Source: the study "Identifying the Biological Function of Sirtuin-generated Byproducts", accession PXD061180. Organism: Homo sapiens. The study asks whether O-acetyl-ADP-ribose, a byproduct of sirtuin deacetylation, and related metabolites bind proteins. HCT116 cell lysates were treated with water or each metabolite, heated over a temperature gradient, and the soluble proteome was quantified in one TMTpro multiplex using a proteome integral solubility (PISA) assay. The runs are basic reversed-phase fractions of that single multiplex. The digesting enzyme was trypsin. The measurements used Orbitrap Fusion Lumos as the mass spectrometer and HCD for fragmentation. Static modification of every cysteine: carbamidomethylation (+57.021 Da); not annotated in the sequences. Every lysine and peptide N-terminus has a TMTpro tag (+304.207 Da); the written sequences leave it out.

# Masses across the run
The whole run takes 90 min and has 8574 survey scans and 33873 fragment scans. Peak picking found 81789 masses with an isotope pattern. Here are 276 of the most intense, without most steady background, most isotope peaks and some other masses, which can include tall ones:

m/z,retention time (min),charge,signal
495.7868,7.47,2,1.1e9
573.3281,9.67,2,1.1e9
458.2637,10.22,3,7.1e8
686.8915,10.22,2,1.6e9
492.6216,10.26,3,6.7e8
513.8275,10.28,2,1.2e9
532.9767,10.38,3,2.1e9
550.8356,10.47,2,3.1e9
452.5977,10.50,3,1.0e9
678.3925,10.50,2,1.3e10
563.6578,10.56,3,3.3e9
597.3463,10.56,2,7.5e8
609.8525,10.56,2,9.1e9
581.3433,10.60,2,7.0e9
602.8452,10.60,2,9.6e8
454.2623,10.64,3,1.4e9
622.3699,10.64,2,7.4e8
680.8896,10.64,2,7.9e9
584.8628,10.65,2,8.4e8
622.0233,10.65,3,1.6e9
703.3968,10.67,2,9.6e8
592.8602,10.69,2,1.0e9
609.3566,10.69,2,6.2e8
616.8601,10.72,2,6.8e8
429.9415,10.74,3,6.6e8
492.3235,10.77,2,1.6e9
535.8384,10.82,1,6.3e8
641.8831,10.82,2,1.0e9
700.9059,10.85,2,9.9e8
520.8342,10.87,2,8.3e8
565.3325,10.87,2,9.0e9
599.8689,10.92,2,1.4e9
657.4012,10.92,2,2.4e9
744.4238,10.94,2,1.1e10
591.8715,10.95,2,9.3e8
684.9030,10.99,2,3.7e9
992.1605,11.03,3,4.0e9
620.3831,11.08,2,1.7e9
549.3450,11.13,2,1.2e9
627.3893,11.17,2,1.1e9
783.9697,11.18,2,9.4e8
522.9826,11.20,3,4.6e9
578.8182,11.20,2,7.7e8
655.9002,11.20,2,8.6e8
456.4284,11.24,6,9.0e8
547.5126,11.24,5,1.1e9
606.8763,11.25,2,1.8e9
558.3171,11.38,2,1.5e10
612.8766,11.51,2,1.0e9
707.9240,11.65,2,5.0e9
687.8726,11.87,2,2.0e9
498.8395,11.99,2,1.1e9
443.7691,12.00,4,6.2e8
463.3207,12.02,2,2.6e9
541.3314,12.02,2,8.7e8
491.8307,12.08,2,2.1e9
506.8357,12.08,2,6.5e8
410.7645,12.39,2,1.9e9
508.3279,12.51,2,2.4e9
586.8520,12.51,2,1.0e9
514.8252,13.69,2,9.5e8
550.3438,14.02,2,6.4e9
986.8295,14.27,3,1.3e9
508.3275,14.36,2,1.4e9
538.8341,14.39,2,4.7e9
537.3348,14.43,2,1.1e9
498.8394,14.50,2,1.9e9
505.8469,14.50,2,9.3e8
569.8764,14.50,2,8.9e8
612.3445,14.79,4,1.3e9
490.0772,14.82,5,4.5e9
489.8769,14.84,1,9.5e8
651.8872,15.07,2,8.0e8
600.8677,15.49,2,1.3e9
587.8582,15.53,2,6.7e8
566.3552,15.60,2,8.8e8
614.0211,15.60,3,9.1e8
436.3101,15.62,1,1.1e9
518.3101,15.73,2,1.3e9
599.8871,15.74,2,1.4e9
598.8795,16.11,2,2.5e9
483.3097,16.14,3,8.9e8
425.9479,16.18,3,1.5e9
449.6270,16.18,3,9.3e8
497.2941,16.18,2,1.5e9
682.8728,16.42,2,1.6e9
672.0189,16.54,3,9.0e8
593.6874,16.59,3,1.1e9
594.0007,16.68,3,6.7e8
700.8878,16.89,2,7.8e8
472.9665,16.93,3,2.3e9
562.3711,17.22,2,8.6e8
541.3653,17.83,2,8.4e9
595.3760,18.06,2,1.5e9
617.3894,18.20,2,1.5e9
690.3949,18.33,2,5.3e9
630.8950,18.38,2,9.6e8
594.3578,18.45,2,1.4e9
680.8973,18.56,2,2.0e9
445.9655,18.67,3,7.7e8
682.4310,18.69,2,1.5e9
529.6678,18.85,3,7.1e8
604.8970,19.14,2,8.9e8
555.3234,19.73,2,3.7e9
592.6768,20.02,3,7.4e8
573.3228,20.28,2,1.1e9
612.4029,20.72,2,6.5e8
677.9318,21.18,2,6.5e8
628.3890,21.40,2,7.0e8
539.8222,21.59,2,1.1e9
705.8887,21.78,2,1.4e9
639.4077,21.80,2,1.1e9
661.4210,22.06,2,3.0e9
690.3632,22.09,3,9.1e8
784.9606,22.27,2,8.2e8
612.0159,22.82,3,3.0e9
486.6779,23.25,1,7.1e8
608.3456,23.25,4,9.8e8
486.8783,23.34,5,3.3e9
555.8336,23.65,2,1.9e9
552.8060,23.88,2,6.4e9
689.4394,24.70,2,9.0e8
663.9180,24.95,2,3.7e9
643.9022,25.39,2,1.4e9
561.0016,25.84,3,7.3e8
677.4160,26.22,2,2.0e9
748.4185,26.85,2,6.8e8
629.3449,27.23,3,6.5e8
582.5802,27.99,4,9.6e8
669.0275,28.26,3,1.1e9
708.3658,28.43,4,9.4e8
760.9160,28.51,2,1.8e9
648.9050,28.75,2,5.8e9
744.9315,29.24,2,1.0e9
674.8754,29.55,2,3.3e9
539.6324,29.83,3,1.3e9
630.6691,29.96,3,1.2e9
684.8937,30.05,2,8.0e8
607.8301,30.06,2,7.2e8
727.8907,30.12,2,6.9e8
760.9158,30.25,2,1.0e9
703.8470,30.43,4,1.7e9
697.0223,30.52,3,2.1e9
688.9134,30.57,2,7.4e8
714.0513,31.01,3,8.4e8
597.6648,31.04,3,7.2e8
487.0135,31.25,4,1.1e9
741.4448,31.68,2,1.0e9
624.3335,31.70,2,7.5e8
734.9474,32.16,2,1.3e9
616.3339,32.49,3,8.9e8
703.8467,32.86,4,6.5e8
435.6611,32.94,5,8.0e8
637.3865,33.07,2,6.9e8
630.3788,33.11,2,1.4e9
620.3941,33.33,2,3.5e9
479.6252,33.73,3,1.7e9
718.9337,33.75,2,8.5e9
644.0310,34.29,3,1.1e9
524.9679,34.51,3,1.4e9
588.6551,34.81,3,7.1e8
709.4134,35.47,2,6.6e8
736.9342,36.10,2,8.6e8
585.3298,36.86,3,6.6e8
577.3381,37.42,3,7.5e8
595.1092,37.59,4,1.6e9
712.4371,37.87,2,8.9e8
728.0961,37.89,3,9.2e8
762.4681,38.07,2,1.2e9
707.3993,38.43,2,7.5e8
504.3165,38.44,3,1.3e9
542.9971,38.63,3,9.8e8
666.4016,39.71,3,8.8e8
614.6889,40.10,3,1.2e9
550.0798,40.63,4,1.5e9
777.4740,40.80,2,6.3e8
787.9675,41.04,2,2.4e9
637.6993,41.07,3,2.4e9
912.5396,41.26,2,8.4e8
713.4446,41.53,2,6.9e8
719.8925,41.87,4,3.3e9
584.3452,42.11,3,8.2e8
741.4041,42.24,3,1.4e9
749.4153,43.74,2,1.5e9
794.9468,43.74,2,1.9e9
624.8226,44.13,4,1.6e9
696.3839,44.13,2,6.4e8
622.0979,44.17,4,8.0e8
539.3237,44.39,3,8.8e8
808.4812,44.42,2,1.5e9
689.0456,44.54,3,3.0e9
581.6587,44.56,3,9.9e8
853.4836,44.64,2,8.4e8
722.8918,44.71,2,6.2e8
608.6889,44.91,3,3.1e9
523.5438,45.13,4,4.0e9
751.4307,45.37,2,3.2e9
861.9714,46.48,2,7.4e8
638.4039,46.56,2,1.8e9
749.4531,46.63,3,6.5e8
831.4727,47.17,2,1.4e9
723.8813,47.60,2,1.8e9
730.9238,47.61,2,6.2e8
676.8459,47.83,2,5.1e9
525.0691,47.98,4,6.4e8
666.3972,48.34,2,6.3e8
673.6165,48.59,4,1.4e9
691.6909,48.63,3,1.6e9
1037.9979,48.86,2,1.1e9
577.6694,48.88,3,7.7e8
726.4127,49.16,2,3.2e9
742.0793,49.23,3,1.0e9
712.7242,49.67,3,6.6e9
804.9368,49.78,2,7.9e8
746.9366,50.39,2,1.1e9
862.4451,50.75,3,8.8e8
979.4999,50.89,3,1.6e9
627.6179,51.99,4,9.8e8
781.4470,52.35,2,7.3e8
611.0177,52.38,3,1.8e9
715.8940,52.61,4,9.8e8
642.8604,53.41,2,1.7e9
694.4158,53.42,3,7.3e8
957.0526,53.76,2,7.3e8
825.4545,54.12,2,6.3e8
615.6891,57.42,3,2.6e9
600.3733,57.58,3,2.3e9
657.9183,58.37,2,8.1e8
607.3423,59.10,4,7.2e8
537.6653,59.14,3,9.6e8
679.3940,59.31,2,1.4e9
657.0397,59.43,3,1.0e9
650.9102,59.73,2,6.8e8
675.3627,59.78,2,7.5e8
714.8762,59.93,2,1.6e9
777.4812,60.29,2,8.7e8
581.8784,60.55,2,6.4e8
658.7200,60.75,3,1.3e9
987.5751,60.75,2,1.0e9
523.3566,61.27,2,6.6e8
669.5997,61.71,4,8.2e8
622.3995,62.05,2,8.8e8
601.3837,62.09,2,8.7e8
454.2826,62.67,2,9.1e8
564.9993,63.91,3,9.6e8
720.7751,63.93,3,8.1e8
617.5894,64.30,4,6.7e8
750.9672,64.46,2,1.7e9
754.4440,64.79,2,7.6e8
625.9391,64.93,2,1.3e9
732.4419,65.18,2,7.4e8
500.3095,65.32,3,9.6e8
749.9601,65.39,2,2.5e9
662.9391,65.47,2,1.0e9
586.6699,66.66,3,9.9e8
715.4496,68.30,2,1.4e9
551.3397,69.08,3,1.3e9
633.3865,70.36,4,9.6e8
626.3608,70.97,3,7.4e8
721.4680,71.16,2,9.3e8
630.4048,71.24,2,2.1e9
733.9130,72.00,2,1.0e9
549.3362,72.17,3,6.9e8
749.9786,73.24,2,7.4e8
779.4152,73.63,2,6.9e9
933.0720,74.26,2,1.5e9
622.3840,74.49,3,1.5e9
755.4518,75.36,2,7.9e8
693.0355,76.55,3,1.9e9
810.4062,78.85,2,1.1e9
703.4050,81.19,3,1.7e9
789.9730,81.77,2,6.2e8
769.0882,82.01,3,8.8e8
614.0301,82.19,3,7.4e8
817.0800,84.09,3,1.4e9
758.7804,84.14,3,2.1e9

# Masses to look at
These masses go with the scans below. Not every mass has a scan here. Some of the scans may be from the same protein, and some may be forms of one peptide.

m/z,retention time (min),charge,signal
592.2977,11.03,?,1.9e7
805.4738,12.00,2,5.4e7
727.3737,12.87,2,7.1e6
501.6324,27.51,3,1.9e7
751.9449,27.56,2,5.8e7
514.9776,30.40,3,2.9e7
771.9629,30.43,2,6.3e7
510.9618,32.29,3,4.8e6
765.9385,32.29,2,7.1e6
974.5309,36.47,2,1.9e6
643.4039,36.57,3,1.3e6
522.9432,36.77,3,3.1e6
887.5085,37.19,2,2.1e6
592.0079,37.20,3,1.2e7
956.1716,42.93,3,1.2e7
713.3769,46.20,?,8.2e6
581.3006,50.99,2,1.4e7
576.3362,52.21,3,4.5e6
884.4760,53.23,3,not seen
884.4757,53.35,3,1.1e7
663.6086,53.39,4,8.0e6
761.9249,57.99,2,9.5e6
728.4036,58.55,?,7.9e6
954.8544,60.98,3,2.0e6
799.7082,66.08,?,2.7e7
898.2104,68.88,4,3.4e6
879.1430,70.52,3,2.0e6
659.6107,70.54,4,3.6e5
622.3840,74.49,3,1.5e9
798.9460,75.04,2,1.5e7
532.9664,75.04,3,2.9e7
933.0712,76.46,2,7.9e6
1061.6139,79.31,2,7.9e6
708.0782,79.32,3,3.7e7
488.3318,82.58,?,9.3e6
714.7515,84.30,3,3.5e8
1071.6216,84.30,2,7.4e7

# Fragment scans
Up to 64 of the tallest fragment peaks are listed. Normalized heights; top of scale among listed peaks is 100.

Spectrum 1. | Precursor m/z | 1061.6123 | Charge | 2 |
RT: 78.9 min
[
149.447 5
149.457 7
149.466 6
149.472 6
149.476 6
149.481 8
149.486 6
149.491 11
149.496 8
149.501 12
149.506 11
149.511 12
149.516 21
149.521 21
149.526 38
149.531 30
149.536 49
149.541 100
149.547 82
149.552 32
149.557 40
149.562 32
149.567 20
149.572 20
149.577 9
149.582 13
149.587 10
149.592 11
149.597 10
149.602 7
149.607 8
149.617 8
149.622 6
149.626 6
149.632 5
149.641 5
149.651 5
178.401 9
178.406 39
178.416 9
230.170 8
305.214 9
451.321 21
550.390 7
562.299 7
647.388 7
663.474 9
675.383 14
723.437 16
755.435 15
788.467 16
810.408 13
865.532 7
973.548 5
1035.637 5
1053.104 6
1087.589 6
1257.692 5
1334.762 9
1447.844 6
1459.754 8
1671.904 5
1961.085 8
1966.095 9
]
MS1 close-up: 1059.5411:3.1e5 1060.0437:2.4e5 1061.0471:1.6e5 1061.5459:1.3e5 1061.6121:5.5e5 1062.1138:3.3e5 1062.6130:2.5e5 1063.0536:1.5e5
Interpreted peaks:
y1+ 451.321
y2+ 550.390
y3+ 663.474
y5+ 865.532
y7+ 1035.637
y10+ 1334.762
y11+ 1447.844
b2+ 562.299
b3+ 675.383
b4+ 788.467
b6+ 973.548
b7+ 1087.589
b9+ 1257.692
b11+ 1459.754
b13+ 1671.904
a3+ 647.388
precursor-NH3++ 1053.104
intact tag 305.214
Assignment: PCILGQNGISDLVK
Estimated probability: 90%
Not ruled out: n/a

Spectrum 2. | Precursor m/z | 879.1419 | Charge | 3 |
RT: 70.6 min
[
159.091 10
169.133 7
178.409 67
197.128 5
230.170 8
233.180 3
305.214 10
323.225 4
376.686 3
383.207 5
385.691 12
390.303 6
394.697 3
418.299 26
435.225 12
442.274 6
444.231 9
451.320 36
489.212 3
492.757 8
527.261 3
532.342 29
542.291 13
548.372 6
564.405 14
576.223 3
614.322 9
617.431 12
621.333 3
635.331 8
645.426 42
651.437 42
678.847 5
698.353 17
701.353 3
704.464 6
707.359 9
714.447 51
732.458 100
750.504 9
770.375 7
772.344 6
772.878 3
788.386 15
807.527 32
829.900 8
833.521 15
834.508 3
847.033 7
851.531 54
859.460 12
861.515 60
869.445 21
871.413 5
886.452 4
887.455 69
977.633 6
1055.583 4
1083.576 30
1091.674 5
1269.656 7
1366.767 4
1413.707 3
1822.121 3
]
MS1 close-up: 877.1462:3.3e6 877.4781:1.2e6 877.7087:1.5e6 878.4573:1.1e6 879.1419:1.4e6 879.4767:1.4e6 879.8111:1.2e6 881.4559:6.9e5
Interpreted peaks:
y1+ 451.320
y2+ 564.405
y3+ 651.437
y4+ 750.504
y5+ 807.527
y7+ 977.633
y8+ 1091.674
y11+ 1366.767
b1+ 442.274
b3+ 614.322
b4+ 701.353
b5+ 788.386
b5++ 394.697
b6+ 887.455
b6++ 444.231
b7++ 492.757
b8+ 1083.576
b8++ 542.291
b9+ 1269.656
b9++ 635.331
b10++ 678.847
b11+ 1413.707
b11++ 707.359
b12++ 772.878
b13++ 829.900
b5-H2O+ 770.375
b5-H2O++ 385.691
b6-H2O+ 869.445
b6-H2O++ 435.225
b11-H2O++ 698.353
a6+ 859.460
a8+ 1055.583
internal VP-CO 169.133
internal VP 197.128
internal PVW 383.207
internal PVWSG 527.261
immonium W 159.091
intact tag 305.214
Assignment: HGDSSVPVWSGMNVAGVSLK
Estimated probability: 99%
Not ruled out: n/a

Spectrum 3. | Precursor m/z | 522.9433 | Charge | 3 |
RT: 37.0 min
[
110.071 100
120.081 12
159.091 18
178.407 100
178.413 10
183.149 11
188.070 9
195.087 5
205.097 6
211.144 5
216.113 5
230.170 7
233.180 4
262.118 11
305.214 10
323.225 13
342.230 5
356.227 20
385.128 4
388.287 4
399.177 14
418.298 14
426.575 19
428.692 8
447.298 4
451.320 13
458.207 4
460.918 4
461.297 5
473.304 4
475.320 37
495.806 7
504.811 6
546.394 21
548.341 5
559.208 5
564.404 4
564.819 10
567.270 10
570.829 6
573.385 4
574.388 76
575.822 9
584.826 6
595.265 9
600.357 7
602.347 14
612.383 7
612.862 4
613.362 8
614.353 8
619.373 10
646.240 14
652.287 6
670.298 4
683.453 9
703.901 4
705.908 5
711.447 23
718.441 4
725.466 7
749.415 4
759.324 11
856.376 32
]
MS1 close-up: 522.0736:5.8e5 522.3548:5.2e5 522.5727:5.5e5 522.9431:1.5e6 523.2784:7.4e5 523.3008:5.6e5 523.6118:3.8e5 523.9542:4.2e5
Interpreted peaks:
y1+ 205.097
y2+ 262.118
y3+ 399.177
y4+ 559.208
y5+ 646.240
y6+ 759.324
y7+ 856.376
y7++ 428.692
b1+ 418.298
b2+ 475.320
b3+ 574.388
b4+ 711.447
b4++ 356.227
b6++ 461.297
b7++ 504.811
b8++ 584.826
b7-H2O++ 495.806
b8-H2O++ 575.822
a3+ 546.394
a4+ 683.453
internal PL-CO 183.149
internal HG 195.087
internal PL 211.144
internal SCH 385.128
internal PLSC 458.207
internal PLSCH 595.265
internal PLSCHG 652.287
immonium H 110.071
immonium W 159.091
intact tag 305.214
Assignment: LGVHPLSCHGW
Estimated probability: 99%
Not ruled out: n/a

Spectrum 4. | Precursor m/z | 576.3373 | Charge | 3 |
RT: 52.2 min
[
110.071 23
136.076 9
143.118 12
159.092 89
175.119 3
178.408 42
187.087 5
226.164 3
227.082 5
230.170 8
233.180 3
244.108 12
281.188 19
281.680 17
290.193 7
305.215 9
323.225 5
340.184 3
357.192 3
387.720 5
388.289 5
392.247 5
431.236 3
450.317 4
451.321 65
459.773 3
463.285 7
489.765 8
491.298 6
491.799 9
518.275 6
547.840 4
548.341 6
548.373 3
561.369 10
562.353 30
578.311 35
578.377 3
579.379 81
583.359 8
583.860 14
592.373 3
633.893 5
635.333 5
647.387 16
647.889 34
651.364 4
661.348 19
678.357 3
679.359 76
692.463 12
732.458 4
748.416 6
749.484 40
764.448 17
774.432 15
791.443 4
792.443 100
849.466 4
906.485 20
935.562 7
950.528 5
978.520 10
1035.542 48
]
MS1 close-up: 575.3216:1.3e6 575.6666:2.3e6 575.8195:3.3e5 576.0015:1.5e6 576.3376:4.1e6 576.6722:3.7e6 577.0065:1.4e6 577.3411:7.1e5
Interpreted peaks:
y1+ 451.321
y1++ 226.164
y2+ 579.379
y2++ 290.193
y3+ 692.463
y4+ 749.484
y5+ 935.562
b1+ 392.247
b2+ 463.285
b3+ 578.311
b4+ 679.359
b5+ 792.443
b6+ 978.520
b7+ 1035.542
y2-H2O+ 561.369
y2-NH3+ 562.353
y2-NH3++ 281.680
y4-NH3+ 732.458
y5-NH3++ 459.773
b4-H2O+ 661.348
b5-H2O+ 774.432
a4+ 651.364
a5+ 764.448
a6+ 950.528
internal WG 244.108
internal LWG 357.192
immonium W 159.092
intact tag 305.215
Assignment: SADTLWGIQK
Estimated probability: 99%
Not ruled out: n/a

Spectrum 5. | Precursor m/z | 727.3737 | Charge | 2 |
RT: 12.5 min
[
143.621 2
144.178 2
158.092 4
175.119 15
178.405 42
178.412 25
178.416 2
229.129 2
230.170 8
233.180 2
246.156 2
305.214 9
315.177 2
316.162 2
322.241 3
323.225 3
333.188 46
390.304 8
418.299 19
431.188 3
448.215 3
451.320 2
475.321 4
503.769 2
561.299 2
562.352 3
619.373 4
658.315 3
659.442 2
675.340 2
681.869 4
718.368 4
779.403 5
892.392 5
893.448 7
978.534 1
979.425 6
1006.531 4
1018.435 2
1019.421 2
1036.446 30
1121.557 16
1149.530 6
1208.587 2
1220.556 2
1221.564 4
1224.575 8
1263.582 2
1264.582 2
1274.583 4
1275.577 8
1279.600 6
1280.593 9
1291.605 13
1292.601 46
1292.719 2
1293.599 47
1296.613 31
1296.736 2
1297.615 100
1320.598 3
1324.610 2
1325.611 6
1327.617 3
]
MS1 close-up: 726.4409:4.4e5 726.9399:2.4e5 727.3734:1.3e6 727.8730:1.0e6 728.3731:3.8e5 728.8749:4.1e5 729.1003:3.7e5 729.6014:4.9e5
Interpreted peaks:
y1+ 175.119
y2+ 246.156
y3+ 333.188
y4+ 448.215
y5+ 561.299
y6+ 675.340
y8+ 892.392
y9+ 979.425
y10+ 1036.446
b1+ 418.299
b2+ 475.321
b3+ 562.352
b4+ 619.373
b5+ 779.403
b6+ 893.448
b7+ 1006.531
b8+ 1121.557
b9+ 1208.587
y1-NH3+ 158.092
y2-NH3+ 229.129
y3-H2O+ 315.177
y3-NH3+ 316.162
y4-NH3+ 431.188
y6-NH3+ 658.315
y10-H2O+ 1018.435
y10-NH3+ 1019.421
a1+ 390.304
a7+ 978.534
precursor-H2O++ 718.368
intact tag 305.214
Assignment: IGSGCNLDSAR
Estimated probability: 99%
Not ruled out: n/a

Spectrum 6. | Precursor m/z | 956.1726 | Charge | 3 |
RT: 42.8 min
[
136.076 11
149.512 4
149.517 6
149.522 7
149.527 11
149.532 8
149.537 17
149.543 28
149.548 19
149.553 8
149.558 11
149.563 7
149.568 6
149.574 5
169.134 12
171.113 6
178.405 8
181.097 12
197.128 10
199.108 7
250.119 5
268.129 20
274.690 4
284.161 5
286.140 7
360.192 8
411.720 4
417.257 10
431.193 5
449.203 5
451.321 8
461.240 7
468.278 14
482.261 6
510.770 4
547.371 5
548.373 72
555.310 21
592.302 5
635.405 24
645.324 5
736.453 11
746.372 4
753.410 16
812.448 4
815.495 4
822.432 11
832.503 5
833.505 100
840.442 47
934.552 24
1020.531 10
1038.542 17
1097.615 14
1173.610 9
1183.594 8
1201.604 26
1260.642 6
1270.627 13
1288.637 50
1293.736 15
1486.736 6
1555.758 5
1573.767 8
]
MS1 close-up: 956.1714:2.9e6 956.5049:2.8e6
Interpreted peaks:
y1+ 451.321
y2+ 548.373
y2++ 274.690
y3+ 635.405
y4+ 736.453
y5+ 833.505
y5++ 417.257
y6+ 934.552
y7+ 1097.615
y9+ 1293.736
b1+ 468.278
b2+ 555.310
b4+ 753.410
b5+ 840.442
b7+ 1038.542
b8+ 1201.604
b9+ 1288.637
b11+ 1486.736
b12+ 1573.767
y5-H2O+ 815.495
b5-H2O+ 822.432
b7-H2O+ 1020.531
b8-H2O+ 1183.594
b9-H2O+ 1270.627
b12-H2O+ 1555.758
a5+ 812.448
a8+ 1173.610
a9+ 1260.642
internal PV-CO 169.134
internal PT-CO 171.113
internal PT-H2O 181.097
internal PV 197.128
internal PT 199.108
internal SPT-H2O 268.129
internal SPV 284.161
internal SPT 286.140
internal PVY 360.192
internal SPTY 449.203
internal PVYT 461.240
internal PTSPV 482.261
internal PTSPVY 645.324
immonium Y 136.076
Assignment: YSPTSPTYSPTSPVYTPTSPK
Estimated probability: 99%
Not ruled out: n/a

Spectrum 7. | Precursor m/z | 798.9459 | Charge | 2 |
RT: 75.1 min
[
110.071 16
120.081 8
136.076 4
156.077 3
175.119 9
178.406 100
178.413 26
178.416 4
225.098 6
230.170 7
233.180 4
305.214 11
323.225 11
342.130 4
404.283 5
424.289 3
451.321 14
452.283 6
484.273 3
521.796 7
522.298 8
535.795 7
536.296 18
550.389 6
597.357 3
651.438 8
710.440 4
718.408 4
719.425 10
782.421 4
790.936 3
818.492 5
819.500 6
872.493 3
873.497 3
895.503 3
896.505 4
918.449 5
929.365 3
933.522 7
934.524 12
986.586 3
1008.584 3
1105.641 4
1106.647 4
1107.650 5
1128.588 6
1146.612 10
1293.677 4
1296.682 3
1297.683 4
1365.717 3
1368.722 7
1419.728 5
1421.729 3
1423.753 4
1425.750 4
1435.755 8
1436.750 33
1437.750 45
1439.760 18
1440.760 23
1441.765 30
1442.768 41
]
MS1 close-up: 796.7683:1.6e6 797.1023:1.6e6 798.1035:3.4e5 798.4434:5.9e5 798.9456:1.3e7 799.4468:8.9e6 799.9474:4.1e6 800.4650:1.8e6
Interpreted peaks:
y1+ 175.119
y8+ 872.493
b1+ 452.283
b4+ 782.421
b5+ 895.503
b6+ 1008.584
y10-NH3+ 1128.588
a1+ 424.289
immonium F 120.081
intact tag 305.214
y8+ M+1 873.497
Assignment: FCLGLLSNVNR
Estimated probability: 90%
Not ruled out: n/a

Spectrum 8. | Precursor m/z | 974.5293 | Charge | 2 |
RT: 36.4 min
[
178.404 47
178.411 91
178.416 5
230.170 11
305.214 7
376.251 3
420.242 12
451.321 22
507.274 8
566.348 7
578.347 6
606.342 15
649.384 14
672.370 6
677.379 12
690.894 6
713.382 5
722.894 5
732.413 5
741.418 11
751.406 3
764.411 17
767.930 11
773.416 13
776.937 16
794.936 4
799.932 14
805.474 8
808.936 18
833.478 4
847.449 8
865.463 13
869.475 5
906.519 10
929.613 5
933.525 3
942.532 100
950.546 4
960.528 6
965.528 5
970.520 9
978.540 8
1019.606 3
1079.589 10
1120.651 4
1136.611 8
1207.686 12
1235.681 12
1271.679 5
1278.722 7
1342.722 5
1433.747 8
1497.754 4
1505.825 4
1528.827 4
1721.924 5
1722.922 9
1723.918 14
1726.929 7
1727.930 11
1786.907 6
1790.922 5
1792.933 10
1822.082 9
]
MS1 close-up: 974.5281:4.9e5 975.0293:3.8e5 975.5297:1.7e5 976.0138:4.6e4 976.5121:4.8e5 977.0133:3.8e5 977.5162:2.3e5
Interpreted peaks:
y1+ 451.321
y2+ 566.348
y3+ 713.382
y5+ 869.475
y6+ 970.520
y9+ 1271.679
y10+ 1342.722
y12+ 1528.827
b1+ 420.242
b2+ 507.274
b3+ 606.342
b4+ 677.379
b5+ 764.411
b6+ 865.463
b7+ 978.540
b8+ 1079.589
b9+ 1136.611
b10+ 1235.681
b12+ 1497.754
y5-CH4SO+ 805.474
y6-CH4SO+ 906.519
y7-CH4SO+ 1019.606
y8-CH4SO+ 1120.651
y10-CH4SO+ 1278.722
b6-H2O+ 847.449
b7-H2O+ 960.528
b12-CH4SO+ 1433.747
a3+ 578.347
a4+ 649.384
a7+ 950.546
a10+ 1207.686
precursor-CH4SO++ 942.532
precursor-H2O++ 965.528
intact tag 305.214
Assignment: DSVASTITGVM(+15.99)DK
Estimated probability: 99%
Not ruled out: n/a

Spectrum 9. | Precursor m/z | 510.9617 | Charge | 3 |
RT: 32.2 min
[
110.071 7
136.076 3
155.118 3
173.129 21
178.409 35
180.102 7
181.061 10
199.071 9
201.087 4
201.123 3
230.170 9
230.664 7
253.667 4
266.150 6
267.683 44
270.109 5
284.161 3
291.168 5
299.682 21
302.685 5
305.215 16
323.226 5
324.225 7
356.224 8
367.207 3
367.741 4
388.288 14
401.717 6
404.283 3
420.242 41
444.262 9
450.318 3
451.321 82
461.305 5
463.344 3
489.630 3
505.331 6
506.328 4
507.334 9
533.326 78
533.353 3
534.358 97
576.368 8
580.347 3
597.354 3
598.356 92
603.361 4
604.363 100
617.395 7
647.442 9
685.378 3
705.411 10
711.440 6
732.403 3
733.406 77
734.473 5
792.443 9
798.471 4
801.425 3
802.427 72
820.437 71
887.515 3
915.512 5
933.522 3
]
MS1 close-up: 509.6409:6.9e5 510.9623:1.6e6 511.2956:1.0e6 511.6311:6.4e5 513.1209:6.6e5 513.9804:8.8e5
Interpreted peaks:
y1+ 451.321
y2+ 598.356
y2++ 299.682
y3+ 711.440
y3++ 356.224
y4+ 798.471
b1+ 420.242
b2+ 533.326
b3+ 604.363
b4+ 733.406
b5+ 820.437
b6+ 933.522
y2-CH4SO+ 534.358
y2-H2O+ 580.347
y2-CH4SO++ 267.683
y2-NH3++ 291.168
y3-CH4SO+ 647.442
y3-CH4SO++ 324.225
y4-CH4SO+ 734.473
b5-H2O+ 802.427
b6-H2O+ 915.512
a2+ 505.331
a3+ 576.368
a4+ 705.411
a5+ 792.443
precursor-CH4SO+++ 489.630
internal SI-CO 173.129
internal AE 201.087
internal SI 201.123
intact tag 305.215
Assignment: DLAESIM(+15.99)K
Estimated probability: 99%
Not ruled out: n/a

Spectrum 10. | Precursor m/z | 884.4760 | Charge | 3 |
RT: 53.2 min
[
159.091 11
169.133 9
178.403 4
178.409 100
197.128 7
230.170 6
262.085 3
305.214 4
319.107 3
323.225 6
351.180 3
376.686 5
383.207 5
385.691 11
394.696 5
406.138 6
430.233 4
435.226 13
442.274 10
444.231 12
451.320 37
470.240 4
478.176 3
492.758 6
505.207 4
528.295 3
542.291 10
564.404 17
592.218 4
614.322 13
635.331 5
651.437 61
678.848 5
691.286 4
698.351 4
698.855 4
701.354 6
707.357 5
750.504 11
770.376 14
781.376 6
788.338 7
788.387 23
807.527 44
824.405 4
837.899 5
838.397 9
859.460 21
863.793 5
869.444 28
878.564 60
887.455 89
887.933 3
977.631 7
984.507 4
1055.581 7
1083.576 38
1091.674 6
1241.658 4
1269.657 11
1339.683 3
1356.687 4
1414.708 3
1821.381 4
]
Against scan 2, this peptide measures about 16.00 Da heavier. Recurring here: that scan's b11++, y1+, y2+, y3+, y4+, y5+, y7+ and y8+. Moved by the same mass, divided by the ion's charge: scan 2's b13++ to 837.899.
Interpreted peaks:
y1+ 451.320
y2+ 564.404
y3+ 651.437
y4+ 750.504
y5+ 807.527
y6+ 878.564
y7+ 977.631
y8+ 1091.674
b1+ 442.274
b3+ 614.322
b4+ 701.354
b4++ 351.180
b5+ 788.387
b5++ 394.696
b6+ 887.455
b6++ 444.231
b7+ 984.507
b7++ 492.758
b8+ 1083.576
b8++ 542.291
b9+ 1269.657
b9++ 635.331
b10+ 1356.687
b10++ 678.848
b11++ 707.357
b13++ 837.899
b5-H2O+ 770.376
b5-H2O++ 385.691
b6-H2O+ 869.444
b6-H2O++ 435.226
b11-H2O++ 698.351
a6+ 859.460
a8+ 1055.581
a9+ 1241.658
internal VP-CO 169.133
internal VP 197.128
internal M(+15.99)N 262.085
internal GM(+15.99)N 319.107
internal PVW 383.207
internal SGM(+15.99)N 406.138
internal PVWS 470.240
internal WSGM(+15.99) 478.176
immonium W 159.091
intact tag 305.214
b11-H2O++ M+1 698.855
b13++ M+1 838.397
Assignment: HGDSSVPVWSGM(+15.99)NVAGVSLK
Estimated probability: 99%
Not ruled out: n/a

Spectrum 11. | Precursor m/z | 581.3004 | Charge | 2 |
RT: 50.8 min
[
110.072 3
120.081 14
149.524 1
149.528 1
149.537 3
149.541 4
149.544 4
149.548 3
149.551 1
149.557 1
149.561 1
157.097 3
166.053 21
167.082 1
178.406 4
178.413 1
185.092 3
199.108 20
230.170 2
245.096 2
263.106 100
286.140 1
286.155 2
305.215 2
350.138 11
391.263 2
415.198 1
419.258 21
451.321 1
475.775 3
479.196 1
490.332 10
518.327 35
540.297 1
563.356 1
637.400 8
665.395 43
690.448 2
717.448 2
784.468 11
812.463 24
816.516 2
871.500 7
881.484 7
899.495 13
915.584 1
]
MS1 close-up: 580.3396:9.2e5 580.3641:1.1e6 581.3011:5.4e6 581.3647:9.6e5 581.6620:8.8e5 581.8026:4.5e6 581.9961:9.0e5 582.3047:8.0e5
Interpreted peaks:
y1+ 166.053
y2+ 263.106
y3+ 350.138
b1+ 419.258
b2+ 518.327
b3+ 665.395
b4+ 812.463
b5+ 899.495
y2-CH4SO+ 199.108
y2-H2O+ 245.096
y3-CH4SO+ 286.140
y4-H2O+ 479.196
b5-H2O+ 881.484
a1+ 391.263
a2+ 490.332
a3+ 637.400
a4+ 784.468
a5+ 871.500
internal SP-CO 157.097
internal SP-H2O 167.082
internal SP 185.092
immonium F 120.081
intact tag 305.215
Assignment: NVFFSPM(+15.99)
Estimated probability: 99%
Not ruled out: n/a

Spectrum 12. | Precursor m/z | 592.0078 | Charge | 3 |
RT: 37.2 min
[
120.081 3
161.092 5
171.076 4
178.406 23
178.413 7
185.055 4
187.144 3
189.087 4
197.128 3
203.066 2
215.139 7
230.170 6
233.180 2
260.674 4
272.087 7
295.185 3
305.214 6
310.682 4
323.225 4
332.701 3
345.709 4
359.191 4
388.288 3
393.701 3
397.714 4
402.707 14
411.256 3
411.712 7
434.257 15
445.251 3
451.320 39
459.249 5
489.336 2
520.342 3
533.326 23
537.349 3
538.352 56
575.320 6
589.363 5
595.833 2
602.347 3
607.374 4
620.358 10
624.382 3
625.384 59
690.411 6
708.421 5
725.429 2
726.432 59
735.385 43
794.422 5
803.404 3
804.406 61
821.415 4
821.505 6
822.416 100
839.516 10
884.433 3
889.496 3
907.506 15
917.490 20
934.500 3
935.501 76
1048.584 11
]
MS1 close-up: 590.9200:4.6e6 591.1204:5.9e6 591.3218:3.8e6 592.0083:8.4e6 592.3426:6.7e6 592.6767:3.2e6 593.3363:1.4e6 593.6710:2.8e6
Interpreted peaks:
y1+ 451.320
y2+ 538.352
y3+ 625.384
y4+ 726.432
y5+ 839.516
b1+ 434.257
b2+ 533.326
b3+ 620.358
b4+ 735.385
b5+ 822.416
b6+ 935.501
b7+ 1048.584
y2-H2O+ 520.342
y2-H2O++ 260.674
y3-H2O+ 607.374
y4-H2O+ 708.421
y5-H2O+ 821.505
y5-H2O++ 411.256
b3-H2O+ 602.347
b5-H2O+ 804.406
b6-H2O+ 917.490
a5+ 794.422
a6+ 907.506
internal TS-CO 161.092
internal TS-H2O 171.076
internal SD-H2O 185.055
internal LT-CO 187.144
internal TS 189.087
internal LT-H2O 197.128
internal SD 203.066
internal LT 215.139
intact tag 305.214
Assignment: EVSDSLLTSSK
Estimated probability: 99%
Not ruled out: n/a

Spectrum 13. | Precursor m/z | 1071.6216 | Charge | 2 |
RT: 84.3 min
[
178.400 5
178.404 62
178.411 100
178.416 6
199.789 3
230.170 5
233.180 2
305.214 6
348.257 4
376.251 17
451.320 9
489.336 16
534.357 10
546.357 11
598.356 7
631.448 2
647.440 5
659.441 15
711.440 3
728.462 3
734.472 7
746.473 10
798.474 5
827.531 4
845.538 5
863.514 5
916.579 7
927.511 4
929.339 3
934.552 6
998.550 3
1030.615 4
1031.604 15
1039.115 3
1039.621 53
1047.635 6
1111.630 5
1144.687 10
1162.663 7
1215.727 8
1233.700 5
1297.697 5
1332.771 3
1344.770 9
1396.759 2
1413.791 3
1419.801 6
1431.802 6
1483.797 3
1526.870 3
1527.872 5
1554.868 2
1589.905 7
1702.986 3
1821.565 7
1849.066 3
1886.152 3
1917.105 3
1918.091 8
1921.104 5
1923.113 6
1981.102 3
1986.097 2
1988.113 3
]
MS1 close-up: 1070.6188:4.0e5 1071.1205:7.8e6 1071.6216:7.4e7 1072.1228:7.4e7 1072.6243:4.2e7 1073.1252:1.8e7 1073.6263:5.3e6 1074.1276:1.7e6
Compared with scan 9, the neutral mass is about 611.37 Da heavier. Shared peaks include that scan's y1+, y2+, y3+ and y4+. Moved by the same mass: scan 9's b1+ to 1031.604 (b8+ here), b2+ to 1144.687 (b9+ here), b3+ to 1215.727 (b10+ here), b4+ to 1344.770 (b11+ here), b5+ to 1431.802 (b12+ here).
Interpreted peaks:
y1+ 451.320
y2+ 598.356
y3+ 711.440
y4+ 798.474
y5+ 927.511
y6+ 998.550
y7+ 1111.630
y9+ 1297.697
y10+ 1396.759
y11+ 1483.797
b1+ 376.251
b2+ 489.336
b3+ 546.357
b4+ 659.441
b5+ 746.473
b6+ 845.538
b7+ 916.579
b8+ 1031.604
b9+ 1144.687
b10+ 1215.727
b11+ 1344.770
b12+ 1431.802
y2-CH4SO+ 534.357
y3-CH4SO+ 647.440
y4-CH4SO+ 734.472
y5-CH4SO+ 863.514
y6-CH4SO+ 934.552
y7-CH4SO+ 1047.635
y8-CH4SO+ 1162.663
y9-CH4SO+ 1233.700
y10-CH4SO+ 1332.771
y11-CH4SO+ 1419.801
y13-CH4SO+ 1589.905
y14-CH4SO+ 1702.986
b5-H2O+ 728.462
b6-H2O+ 827.531
b12-H2O+ 1413.791
b13-H2O+ 1526.870
a1+ 348.257
a4+ 631.448
precursor-CH4SO++ 1039.621
intact tag 305.214
b13-H2O+ M+1 1527.872
Assignment: AIGLSVADLAESIM(+15.99)K
Estimated probability: 99%
Not ruled out: n/a

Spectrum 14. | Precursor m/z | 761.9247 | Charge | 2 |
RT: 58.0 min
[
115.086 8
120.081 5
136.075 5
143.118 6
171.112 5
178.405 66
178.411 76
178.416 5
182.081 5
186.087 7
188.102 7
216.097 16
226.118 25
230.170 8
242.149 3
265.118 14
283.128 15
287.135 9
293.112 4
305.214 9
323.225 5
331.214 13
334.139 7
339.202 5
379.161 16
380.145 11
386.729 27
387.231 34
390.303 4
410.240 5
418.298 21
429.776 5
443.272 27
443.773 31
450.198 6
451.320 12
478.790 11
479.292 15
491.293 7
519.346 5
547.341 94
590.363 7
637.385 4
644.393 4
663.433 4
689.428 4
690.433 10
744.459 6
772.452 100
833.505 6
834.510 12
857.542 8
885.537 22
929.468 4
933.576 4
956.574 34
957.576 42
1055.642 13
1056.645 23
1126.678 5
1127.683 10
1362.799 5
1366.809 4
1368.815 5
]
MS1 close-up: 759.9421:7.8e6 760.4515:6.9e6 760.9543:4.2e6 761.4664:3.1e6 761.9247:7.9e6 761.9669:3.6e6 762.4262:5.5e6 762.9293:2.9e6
Interpreted peaks:
y1+ 182.081
y2+ 283.128
b1+ 418.298
b2+ 547.341
b3+ 644.393
b4+ 772.452
b5+ 885.537
b6+ 956.574
b7+ 1055.642
b8+ 1126.678
y2-H2O+ 265.118
y3-H2O+ 379.161
y3-NH3+ 380.145
y4-H2O+ 450.198
a1+ 390.303
a2+ 519.346
a4+ 744.459
a5+ 857.542
internal AVA 242.149
internal ANT 287.135
internal PQI 339.202
internal PQIA 410.240
immonium Y 136.075
intact tag 305.214
Assignment: LEPQIAVANTY
Estimated probability: 99%
Not ruled out: n/a

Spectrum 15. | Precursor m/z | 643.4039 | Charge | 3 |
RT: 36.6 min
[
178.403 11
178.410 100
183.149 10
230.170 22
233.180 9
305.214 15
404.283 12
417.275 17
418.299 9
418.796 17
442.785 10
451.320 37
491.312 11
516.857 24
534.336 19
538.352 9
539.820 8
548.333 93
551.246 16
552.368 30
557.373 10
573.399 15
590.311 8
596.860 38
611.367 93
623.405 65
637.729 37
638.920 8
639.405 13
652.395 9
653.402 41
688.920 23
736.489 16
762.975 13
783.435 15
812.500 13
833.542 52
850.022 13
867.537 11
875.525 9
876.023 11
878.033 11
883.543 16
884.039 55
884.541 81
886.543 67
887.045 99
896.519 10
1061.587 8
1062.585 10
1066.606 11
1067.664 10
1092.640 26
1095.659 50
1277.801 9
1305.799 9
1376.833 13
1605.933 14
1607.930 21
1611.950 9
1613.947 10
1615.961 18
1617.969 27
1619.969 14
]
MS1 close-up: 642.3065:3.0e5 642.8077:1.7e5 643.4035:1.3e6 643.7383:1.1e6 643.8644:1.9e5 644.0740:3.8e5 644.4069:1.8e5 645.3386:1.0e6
Interpreted peaks:
y1+ 451.320
y2+ 552.368
y3+ 623.405
y4+ 736.489
y5+ 833.542
y5++ 417.275
b1+ 418.299
b5++ 442.785
b6++ 491.312
b7+ 1095.659
b7++ 548.333
b8++ 596.860
b9+ 1305.799
b9++ 653.402
b10+ 1376.833
b10++ 688.920
b2-NH3+ 557.373
b5-NH3+ 867.537
b7-NH3++ 539.820
a7+ 1067.664
a9+ 1277.801
precursor-NH3+++ 637.729
intact tag 305.214
Assignment: LRPVNPNPLATK
Estimated probability: 99%
Not ruled out: n/a
Another precursor seems to contribute: VKPVLMNSK (3+), giving y2+ 538.352, y3+ 652.395, y4+ 783.435, y5+ 896.519, y7+ 1092.640

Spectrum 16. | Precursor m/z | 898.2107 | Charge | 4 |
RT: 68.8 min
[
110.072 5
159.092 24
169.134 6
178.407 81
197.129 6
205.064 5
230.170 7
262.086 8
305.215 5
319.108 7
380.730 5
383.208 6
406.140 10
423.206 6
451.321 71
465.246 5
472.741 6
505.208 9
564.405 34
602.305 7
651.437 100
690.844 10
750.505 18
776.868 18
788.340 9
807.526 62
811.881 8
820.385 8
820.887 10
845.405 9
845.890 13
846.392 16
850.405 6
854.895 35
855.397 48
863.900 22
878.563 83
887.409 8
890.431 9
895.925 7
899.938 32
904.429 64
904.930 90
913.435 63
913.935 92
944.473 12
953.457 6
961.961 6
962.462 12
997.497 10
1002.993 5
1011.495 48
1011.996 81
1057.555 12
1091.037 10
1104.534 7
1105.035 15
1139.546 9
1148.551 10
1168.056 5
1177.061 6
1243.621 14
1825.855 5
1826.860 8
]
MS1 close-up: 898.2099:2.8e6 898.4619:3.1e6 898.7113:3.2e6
Compared with scan 10, the neutral mass is about 938.41 Da heavier. Shared peaks include scan 10's y1+, y2+, y3+, y4+, y5+ and y6+. Moved by the same mass, divided by the ion's charge: scan 10's b4++ to 820.385 (b12++ here), b5++ to 863.900 (b13++ here), b6+ to 1825.855 (b14+ here), b6++ to 913.435 (b14++ here), b7++ to 961.961 (b15++ here).
Interpreted peaks:
y1+ 451.321
y2+ 564.405
y3+ 651.437
y4+ 750.505
y5+ 807.526
y6+ 878.563
b1+ 465.246
b2+ 602.305
b4+ 845.405
b4++ 423.206
b5+ 944.473
b5++ 472.741
b6+ 1057.555
b8+ 1243.621
b9++ 690.844
b11++ 776.868
b12++ 820.385
b13++ 863.900
b14+ 1825.855
b14++ 913.435
b15++ 961.961
b16++ 1011.495
b17++ 1104.534
b13-H2O++ 854.895
b14-H2O++ 904.429
internal VP-CO 169.134
internal VP 197.129
internal GM(+15.99) 205.064
internal M(+15.99)N 262.086
internal GM(+15.99)N 319.108
internal PVW 383.208
internal SGM(+15.99)N 406.140
immonium H 110.072
immonium W 159.092
intact tag 305.215
b12++ M+1 820.887
b13-H2O++ M+1 855.397
b14-H2O++ M+1 904.930
b14++ M+1 913.935
b15++ M+1 962.462
b16++ M+1 1011.996
b17++ M+1 1105.035
b14+ M+1 1826.860
Assignment: CHGWVLGEHGDSSVPVWSGM(+15.99)NVAGVSLK
Estimated probability: 95%
Not ruled out: CHGWVLGEHGDSSVPVW(+15.99)SGMNVAGVSLK 5%

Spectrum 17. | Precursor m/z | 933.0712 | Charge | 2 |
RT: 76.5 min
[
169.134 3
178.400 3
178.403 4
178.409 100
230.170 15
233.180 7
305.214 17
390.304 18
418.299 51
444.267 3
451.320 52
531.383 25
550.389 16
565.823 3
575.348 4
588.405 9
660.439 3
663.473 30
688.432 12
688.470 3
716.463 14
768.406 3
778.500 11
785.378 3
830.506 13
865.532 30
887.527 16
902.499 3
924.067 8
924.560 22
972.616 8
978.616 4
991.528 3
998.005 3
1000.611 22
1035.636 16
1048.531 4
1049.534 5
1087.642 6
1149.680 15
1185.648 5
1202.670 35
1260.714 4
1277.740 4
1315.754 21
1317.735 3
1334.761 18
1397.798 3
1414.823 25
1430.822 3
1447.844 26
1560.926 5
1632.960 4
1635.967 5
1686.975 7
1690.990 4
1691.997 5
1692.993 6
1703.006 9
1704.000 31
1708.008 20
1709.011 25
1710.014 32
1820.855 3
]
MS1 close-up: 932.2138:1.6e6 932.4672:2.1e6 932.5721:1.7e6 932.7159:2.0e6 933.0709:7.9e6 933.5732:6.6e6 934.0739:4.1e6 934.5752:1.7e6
Relative to scan 1, this peptide measures about 257.08 Da lighter. The peaks in common include that scan's y1+, y2+, y3+, y5+, y7+, y10+ and y11+. Shifted by that mass: scan 1's b3+ to 418.299 (b1+ here), b4+ to 531.383 (b2+ here), b6+ to 716.463 (b4+ here), b7+ to 830.506 (b5+ here), b9+ to 1000.611 (b7+ here).
Interpreted peaks:
y1+ 451.320
y2+ 550.389
y3+ 663.473
y4+ 778.500
y5+ 865.532
y6+ 978.616
y7+ 1035.636
y8+ 1149.680
y8++ 575.348
y9+ 1277.740
y10+ 1334.761
y11+ 1447.844
b1+ 418.299
b2+ 531.383
b3+ 588.405
b4+ 716.463
b5+ 830.506
b6+ 887.527
b7+ 1000.611
b8+ 1087.642
b9+ 1202.670
b10+ 1315.754
b11+ 1414.823
y9-NH3+ 1260.714
y10-NH3+ 1317.735
y11-NH3+ 1430.822
b9-NH3+ 1185.648
b11-NH3+ 1397.798
a1+ 390.304
a4+ 688.470
a7+ 972.616
precursor-H2O++ 924.067
precursor-NH3++ 924.560
intact tag 305.214
Assignment: ILGQNGISDLVK
Estimated probability: 99%
Not ruled out: n/a

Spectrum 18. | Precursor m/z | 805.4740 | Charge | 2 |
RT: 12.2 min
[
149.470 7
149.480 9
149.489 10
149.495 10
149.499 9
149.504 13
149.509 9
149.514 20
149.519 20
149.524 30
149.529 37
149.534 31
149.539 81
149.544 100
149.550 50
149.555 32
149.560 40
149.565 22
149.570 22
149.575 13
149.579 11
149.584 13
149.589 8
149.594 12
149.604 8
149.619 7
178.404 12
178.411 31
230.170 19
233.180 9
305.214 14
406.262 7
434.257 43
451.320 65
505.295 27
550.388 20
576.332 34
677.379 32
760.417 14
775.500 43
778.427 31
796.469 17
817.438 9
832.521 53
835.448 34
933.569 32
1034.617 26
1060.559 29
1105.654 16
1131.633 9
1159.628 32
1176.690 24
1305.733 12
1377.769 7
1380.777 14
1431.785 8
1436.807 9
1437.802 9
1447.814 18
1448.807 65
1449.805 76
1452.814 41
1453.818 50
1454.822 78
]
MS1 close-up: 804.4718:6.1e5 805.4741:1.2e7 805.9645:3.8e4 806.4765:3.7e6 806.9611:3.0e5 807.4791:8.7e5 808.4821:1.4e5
Interpreted peaks:
y1+ 451.320
y2+ 550.388
y4+ 775.500
y5+ 832.521
y6+ 933.569
y7+ 1034.617
y8+ 1105.654
y9+ 1176.690
b1+ 434.257
b2+ 505.295
b3+ 576.332
b4+ 677.379
b5+ 778.427
b6+ 835.448
b8+ 1060.559
b9+ 1159.628
b5-H2O+ 760.417
b6-H2O+ 817.438
a1+ 406.262
a9+ 1131.633
precursor-H2O++ 796.469
intact tag 305.214
Assignment: EAATTGPQVK
Estimated probability: 99%
Not ruled out: n/a

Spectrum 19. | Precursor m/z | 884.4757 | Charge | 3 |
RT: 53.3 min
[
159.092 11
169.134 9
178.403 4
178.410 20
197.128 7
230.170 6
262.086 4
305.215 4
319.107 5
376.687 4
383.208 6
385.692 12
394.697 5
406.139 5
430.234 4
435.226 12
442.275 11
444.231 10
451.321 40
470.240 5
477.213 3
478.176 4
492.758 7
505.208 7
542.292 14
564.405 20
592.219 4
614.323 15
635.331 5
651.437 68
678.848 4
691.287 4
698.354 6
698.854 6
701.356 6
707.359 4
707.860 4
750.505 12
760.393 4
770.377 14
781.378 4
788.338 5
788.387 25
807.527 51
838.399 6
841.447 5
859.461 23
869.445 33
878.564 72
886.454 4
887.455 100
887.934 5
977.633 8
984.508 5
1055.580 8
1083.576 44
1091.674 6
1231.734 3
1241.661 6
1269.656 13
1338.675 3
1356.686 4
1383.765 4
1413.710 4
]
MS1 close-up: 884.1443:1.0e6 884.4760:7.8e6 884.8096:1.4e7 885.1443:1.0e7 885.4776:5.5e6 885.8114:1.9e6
Same precursor as scan 10 and at about the same time. The peaks in common include scan 10's y1+, y2+, y3+, y4+, y5+, y6+, y7+ and y8+.
Interpreted peaks:
y1+ 451.321
y2+ 564.405
y3+ 651.437
y4+ 750.505
y5+ 807.527
y6+ 878.564
y7+ 977.633
y8+ 1091.674
b1+ 442.275
b3+ 614.323
b4+ 701.356
b5+ 788.387
b5++ 394.697
b6+ 887.455
b6++ 444.231
b7+ 984.508
b7++ 492.758
b8+ 1083.576
b8++ 542.292
b9+ 1269.656
b9++ 635.331
b10+ 1356.686
b10++ 678.848
b11+ 1413.710
b11++ 707.359
y10-CH4SO+ 1231.734
b5-H2O+ 770.377
b5-H2O++ 385.692
b6-H2O+ 869.445
b6-H2O++ 435.226
b10-H2O+ 1338.675
b11-H2O++ 698.354
a5+ 760.393
a6+ 859.461
a8+ 1055.580
a9+ 1241.661
internal VP-CO 169.134
internal VP 197.128
internal M(+15.99)N 262.086
internal GM(+15.99)N 319.107
internal PVW 383.208
internal SGM(+15.99)N 406.139
internal PVWS 470.240
internal WSGM(+15.99) 478.176
immonium W 159.092
intact tag 305.215
b11-H2O++ M+1 698.854
b11++ M+1 707.860
Assignment: HGDSSVPVWSGM(+15.99)NVAGVSLK
Estimated probability: 99%
Not ruled out: n/a

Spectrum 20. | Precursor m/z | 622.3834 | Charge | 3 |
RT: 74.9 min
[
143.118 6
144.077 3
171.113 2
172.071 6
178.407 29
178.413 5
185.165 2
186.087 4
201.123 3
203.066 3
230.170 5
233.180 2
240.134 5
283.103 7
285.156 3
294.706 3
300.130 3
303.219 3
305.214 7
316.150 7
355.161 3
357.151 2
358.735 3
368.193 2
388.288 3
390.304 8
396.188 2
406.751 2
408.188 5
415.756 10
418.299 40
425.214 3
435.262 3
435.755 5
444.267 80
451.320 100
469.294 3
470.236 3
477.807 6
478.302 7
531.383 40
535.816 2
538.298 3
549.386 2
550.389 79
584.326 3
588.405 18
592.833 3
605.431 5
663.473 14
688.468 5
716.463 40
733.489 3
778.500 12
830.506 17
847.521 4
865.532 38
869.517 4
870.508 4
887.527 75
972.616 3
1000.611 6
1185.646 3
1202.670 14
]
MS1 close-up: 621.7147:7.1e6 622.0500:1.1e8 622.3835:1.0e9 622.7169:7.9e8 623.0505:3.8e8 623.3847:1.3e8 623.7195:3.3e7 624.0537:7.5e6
Same neutral mass as scan 17, at another charge, but 2 min earlier. Recurring here: scan 17's b6+, b7+, b9+, y1+, y2+, y3+, y4+ and y5+.
Interpreted peaks:
y1+ 451.320
y2+ 550.389
y3+ 663.473
y4+ 778.500
y5+ 865.532
b1+ 418.299
b2+ 531.383
b3+ 588.405
b4+ 716.463
b5+ 830.506
b6+ 887.527
b7+ 1000.611
b9+ 1202.670
y5-H2O+ 847.521
b6-H2O+ 869.517
b6-NH3+ 870.508
b9-NH3+ 1185.646
a1+ 390.304
a4+ 688.468
a7+ 972.616
internal LG-CO 143.118
internal NG-CO 144.077
internal LG 171.113
internal NG 172.071
internal GQ 186.087
internal IS 201.123
internal SD 203.066
internal NGI 285.156
internal GQN 300.130
internal ISD 316.150
internal GQNG 357.151
intact tag 305.214
Assignment: ILGQNGISDLVK
Estimated probability: 99%
Not ruled out: n/a

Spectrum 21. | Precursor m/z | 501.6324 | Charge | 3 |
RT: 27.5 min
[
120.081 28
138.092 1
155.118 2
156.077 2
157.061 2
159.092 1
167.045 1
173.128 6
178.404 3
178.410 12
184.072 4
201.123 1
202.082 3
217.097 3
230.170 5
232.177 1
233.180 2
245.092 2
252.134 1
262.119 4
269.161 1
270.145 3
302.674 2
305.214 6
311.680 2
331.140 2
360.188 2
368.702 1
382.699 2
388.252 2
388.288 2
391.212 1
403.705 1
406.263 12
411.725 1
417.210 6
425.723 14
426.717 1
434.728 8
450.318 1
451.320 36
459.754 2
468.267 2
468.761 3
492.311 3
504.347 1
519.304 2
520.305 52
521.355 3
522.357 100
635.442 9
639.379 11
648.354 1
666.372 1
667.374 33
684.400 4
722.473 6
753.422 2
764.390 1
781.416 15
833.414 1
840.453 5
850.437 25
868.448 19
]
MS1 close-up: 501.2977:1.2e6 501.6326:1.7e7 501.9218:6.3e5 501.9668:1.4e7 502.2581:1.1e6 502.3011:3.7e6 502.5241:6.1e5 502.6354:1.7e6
Interpreted peaks:
y1+ 451.320
y2+ 522.357
y3+ 635.442
y4+ 722.473
b1+ 406.263
b2+ 520.305
b3+ 667.374
b4+ 781.416
b5+ 868.448
y2-H2O+ 504.347
b4-NH3+ 764.390
b5-H2O+ 850.437
a2+ 492.311
a3+ 639.379
a4+ 753.422
a5+ 840.453
internal SI-CO 173.128
internal NS-H2O 184.072
internal SI 201.123
internal NS 202.082
internal NF 262.119
immonium F 120.081
intact tag 305.214
Assignment: TNFNSIAK
Estimated probability: 99%
Not ruled out: n/a

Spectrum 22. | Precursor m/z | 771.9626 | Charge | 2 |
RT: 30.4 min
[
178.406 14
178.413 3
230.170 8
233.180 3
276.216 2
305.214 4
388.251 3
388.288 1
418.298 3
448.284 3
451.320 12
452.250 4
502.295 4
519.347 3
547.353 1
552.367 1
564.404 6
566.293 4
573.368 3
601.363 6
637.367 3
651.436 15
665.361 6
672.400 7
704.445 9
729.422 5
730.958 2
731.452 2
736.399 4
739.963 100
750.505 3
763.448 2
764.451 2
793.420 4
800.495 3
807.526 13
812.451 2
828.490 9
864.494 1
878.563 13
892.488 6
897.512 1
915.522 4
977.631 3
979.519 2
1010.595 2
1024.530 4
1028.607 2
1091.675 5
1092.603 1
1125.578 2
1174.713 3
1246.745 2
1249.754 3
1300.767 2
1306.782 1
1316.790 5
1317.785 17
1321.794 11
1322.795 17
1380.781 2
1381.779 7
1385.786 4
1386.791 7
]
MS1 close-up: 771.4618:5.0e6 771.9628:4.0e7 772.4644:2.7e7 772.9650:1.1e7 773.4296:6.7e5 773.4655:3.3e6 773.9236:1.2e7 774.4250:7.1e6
Relative to scan 19, this peptide measures about 1108.49 Da lighter. Recurring here: that scan's y1+, y2+, y3+, y4+, y5+, y6+, y7+ and y8+.
Interpreted peaks:
y1+ 451.320
y2+ 564.404
y3+ 651.436
y4+ 750.505
y5+ 807.526
y6+ 878.563
y7+ 977.631
y8+ 1091.675
b1+ 452.250
b2+ 566.293
b3+ 665.361
b4+ 736.399
b5+ 793.420
b6+ 892.488
b7+ 979.519
b8+ 1092.603
b2-CH4SO+ 502.295
b3-CH4SO+ 601.363
b4-CH4SO+ 672.400
b5-CH4SO+ 729.422
b6-CH4SO+ 828.490
b7-CH4SO+ 915.522
b8-CH4SO+ 1028.607
a3+ 637.367
a6+ 864.494
precursor-CH4SO++ 739.963
precursor-NH3++ 763.448
intact tag 305.214
Assignment: M(+15.99)NVAGVSLK
Estimated probability: 99%
Not ruled out: n/a

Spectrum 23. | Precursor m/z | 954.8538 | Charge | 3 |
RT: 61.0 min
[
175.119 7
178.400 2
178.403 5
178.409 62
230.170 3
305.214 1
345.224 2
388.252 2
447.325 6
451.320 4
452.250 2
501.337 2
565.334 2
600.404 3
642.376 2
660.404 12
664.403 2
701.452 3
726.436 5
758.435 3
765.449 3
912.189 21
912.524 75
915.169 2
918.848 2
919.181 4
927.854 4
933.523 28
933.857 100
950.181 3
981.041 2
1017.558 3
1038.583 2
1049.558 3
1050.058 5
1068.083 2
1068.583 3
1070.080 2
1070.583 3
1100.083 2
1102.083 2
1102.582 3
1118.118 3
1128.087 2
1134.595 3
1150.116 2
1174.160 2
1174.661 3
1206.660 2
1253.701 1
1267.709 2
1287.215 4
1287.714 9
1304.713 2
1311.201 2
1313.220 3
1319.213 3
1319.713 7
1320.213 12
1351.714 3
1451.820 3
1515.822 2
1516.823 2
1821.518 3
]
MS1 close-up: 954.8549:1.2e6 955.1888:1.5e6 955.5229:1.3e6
Interpreted peaks:
y1+ 175.119
y3+ 345.224
y6+ 660.404
y14+ 1515.822
y19++ 1049.558
y20++ 1100.083
b1+ 452.250
b2+ 565.334
b3+ 664.403
b4+ 765.449
b17++ 1102.083
y14-CH4SO+ 1451.820
y19-CH4SO++ 1017.558
y20-CH4SO++ 1068.083
b2-CH4SO+ 501.337
b3-CH4SO+ 600.404
b4-CH4SO+ 701.452
precursor-CH4SO+++ 933.523
intact tag 305.214
y19++ M+1 1050.058
y20-CH4SO++ M+1 1068.583
b17++ M+1 1102.582
y14+ M+1 1516.823
Assignment: M(+15.99)IVTPQSNRPVM(+15.99)GIVQDTLTAVR
Estimated probability: 90%
Not ruled out: n/a

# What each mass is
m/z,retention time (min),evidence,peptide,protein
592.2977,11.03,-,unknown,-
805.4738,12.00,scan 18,EAATTGPQVK,ZC3H18
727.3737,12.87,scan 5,IGSGCNLDSAR,LDHA (or a close relative)
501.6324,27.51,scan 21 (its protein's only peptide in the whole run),TNFNSIAK,ABHD11 (rests on one peptide)
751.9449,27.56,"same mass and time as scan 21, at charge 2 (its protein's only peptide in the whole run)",TNFNSIAK,ABHD11 (rests on one peptide)
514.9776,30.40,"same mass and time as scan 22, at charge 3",M(+15.99)NVAGVSLK,LDHA
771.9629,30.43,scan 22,M(+15.99)NVAGVSLK,LDHA
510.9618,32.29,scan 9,DLAESIM(+15.99)K,LDHA
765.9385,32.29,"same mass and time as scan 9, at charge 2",DLAESIM(+15.99)K,LDHA
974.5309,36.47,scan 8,DSVASTITGVM(+15.99)DK,PLIN2
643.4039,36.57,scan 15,LRPVNPNPLATK,FXR2
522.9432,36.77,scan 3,LGVHPLSCHGW,LDHA
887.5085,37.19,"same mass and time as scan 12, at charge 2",EVSDSLLTSSK,PLIN2
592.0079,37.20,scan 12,EVSDSLLTSSK,PLIN2
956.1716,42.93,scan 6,YSPTSPTYSPTSPVYTPTSPK,POLR2A
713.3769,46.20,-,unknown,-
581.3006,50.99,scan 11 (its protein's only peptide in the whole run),NVFFSPM(+15.99),SERPINB6 (or a close relative) (rests on one peptide)
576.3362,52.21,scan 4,SADTLWGIQK,LDHA
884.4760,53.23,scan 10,HGDSSVPVWSGM(+15.99)NVAGVSLK,LDHA
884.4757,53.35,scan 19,HGDSSVPVWSGM(+15.99)NVAGVSLK,LDHA
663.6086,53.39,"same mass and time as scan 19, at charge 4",HGDSSVPVWSGM(+15.99)NVAGVSLK,LDHA
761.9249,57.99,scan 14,LEPQIAVANTY,PLIN2
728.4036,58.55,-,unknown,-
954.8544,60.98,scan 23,M(+15.99)IVTPQSNRPVM(+15.99)GIVQDTLTAVR,POLR2A
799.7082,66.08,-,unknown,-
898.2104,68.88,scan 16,CHGWVLGEHGDSSVPVWSGM(+15.99)NVAGVSLK (site uncertain),LDHA
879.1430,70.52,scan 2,HGDSSVPVWSGMNVAGVSLK,LDHA
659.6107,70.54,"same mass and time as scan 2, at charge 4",HGDSSVPVWSGMNVAGVSLK,LDHA
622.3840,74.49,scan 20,ILGQNGISDLVK,LDHA
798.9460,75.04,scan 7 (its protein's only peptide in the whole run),FCLGLLSNVNR,SMAD5 (or a close relative) (rests on one peptide)
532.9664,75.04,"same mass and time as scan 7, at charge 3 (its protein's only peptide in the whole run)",FCLGLLSNVNR,SMAD5 (or a close relative) (rests on one peptide)
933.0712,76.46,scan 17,ILGQNGISDLVK,LDHA
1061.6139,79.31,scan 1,PCILGQNGISDLVK,LDHA
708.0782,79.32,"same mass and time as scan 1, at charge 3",PCILGQNGISDLVK,LDHA
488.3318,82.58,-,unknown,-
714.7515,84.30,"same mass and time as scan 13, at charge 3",AIGLSVADLAESIM(+15.99)K,LDHA
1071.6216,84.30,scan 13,AIGLSVADLAESIM(+15.99)K,LDHA

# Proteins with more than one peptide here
- Scans 1, 2, 3, 4, 5, 9, 10, 13, 16, 17, 19, 20 and 22: 10 peptides of L-lactate dehydrogenase A chain (LDHA, P00338). These scans cover residues 159-169, 178-212, 251-265, 292-305 and 319-328 of its 332 residues. 1 of the peptides could also come from a close relative.
- Scans 6 and 23: 2 peptides of DNA-directed RNA polymerase II subunit RPB1 (POLR2A, P24928). These scans cover residues 524-546 and 1888-1908 of its 1970 residues.
- Scans 8, 12 and 14: 3 peptides of Perilipin-2 (PLIN2, Q99541). These scans cover residues 72-82, 128-140 and 365-375 of its 437 residues.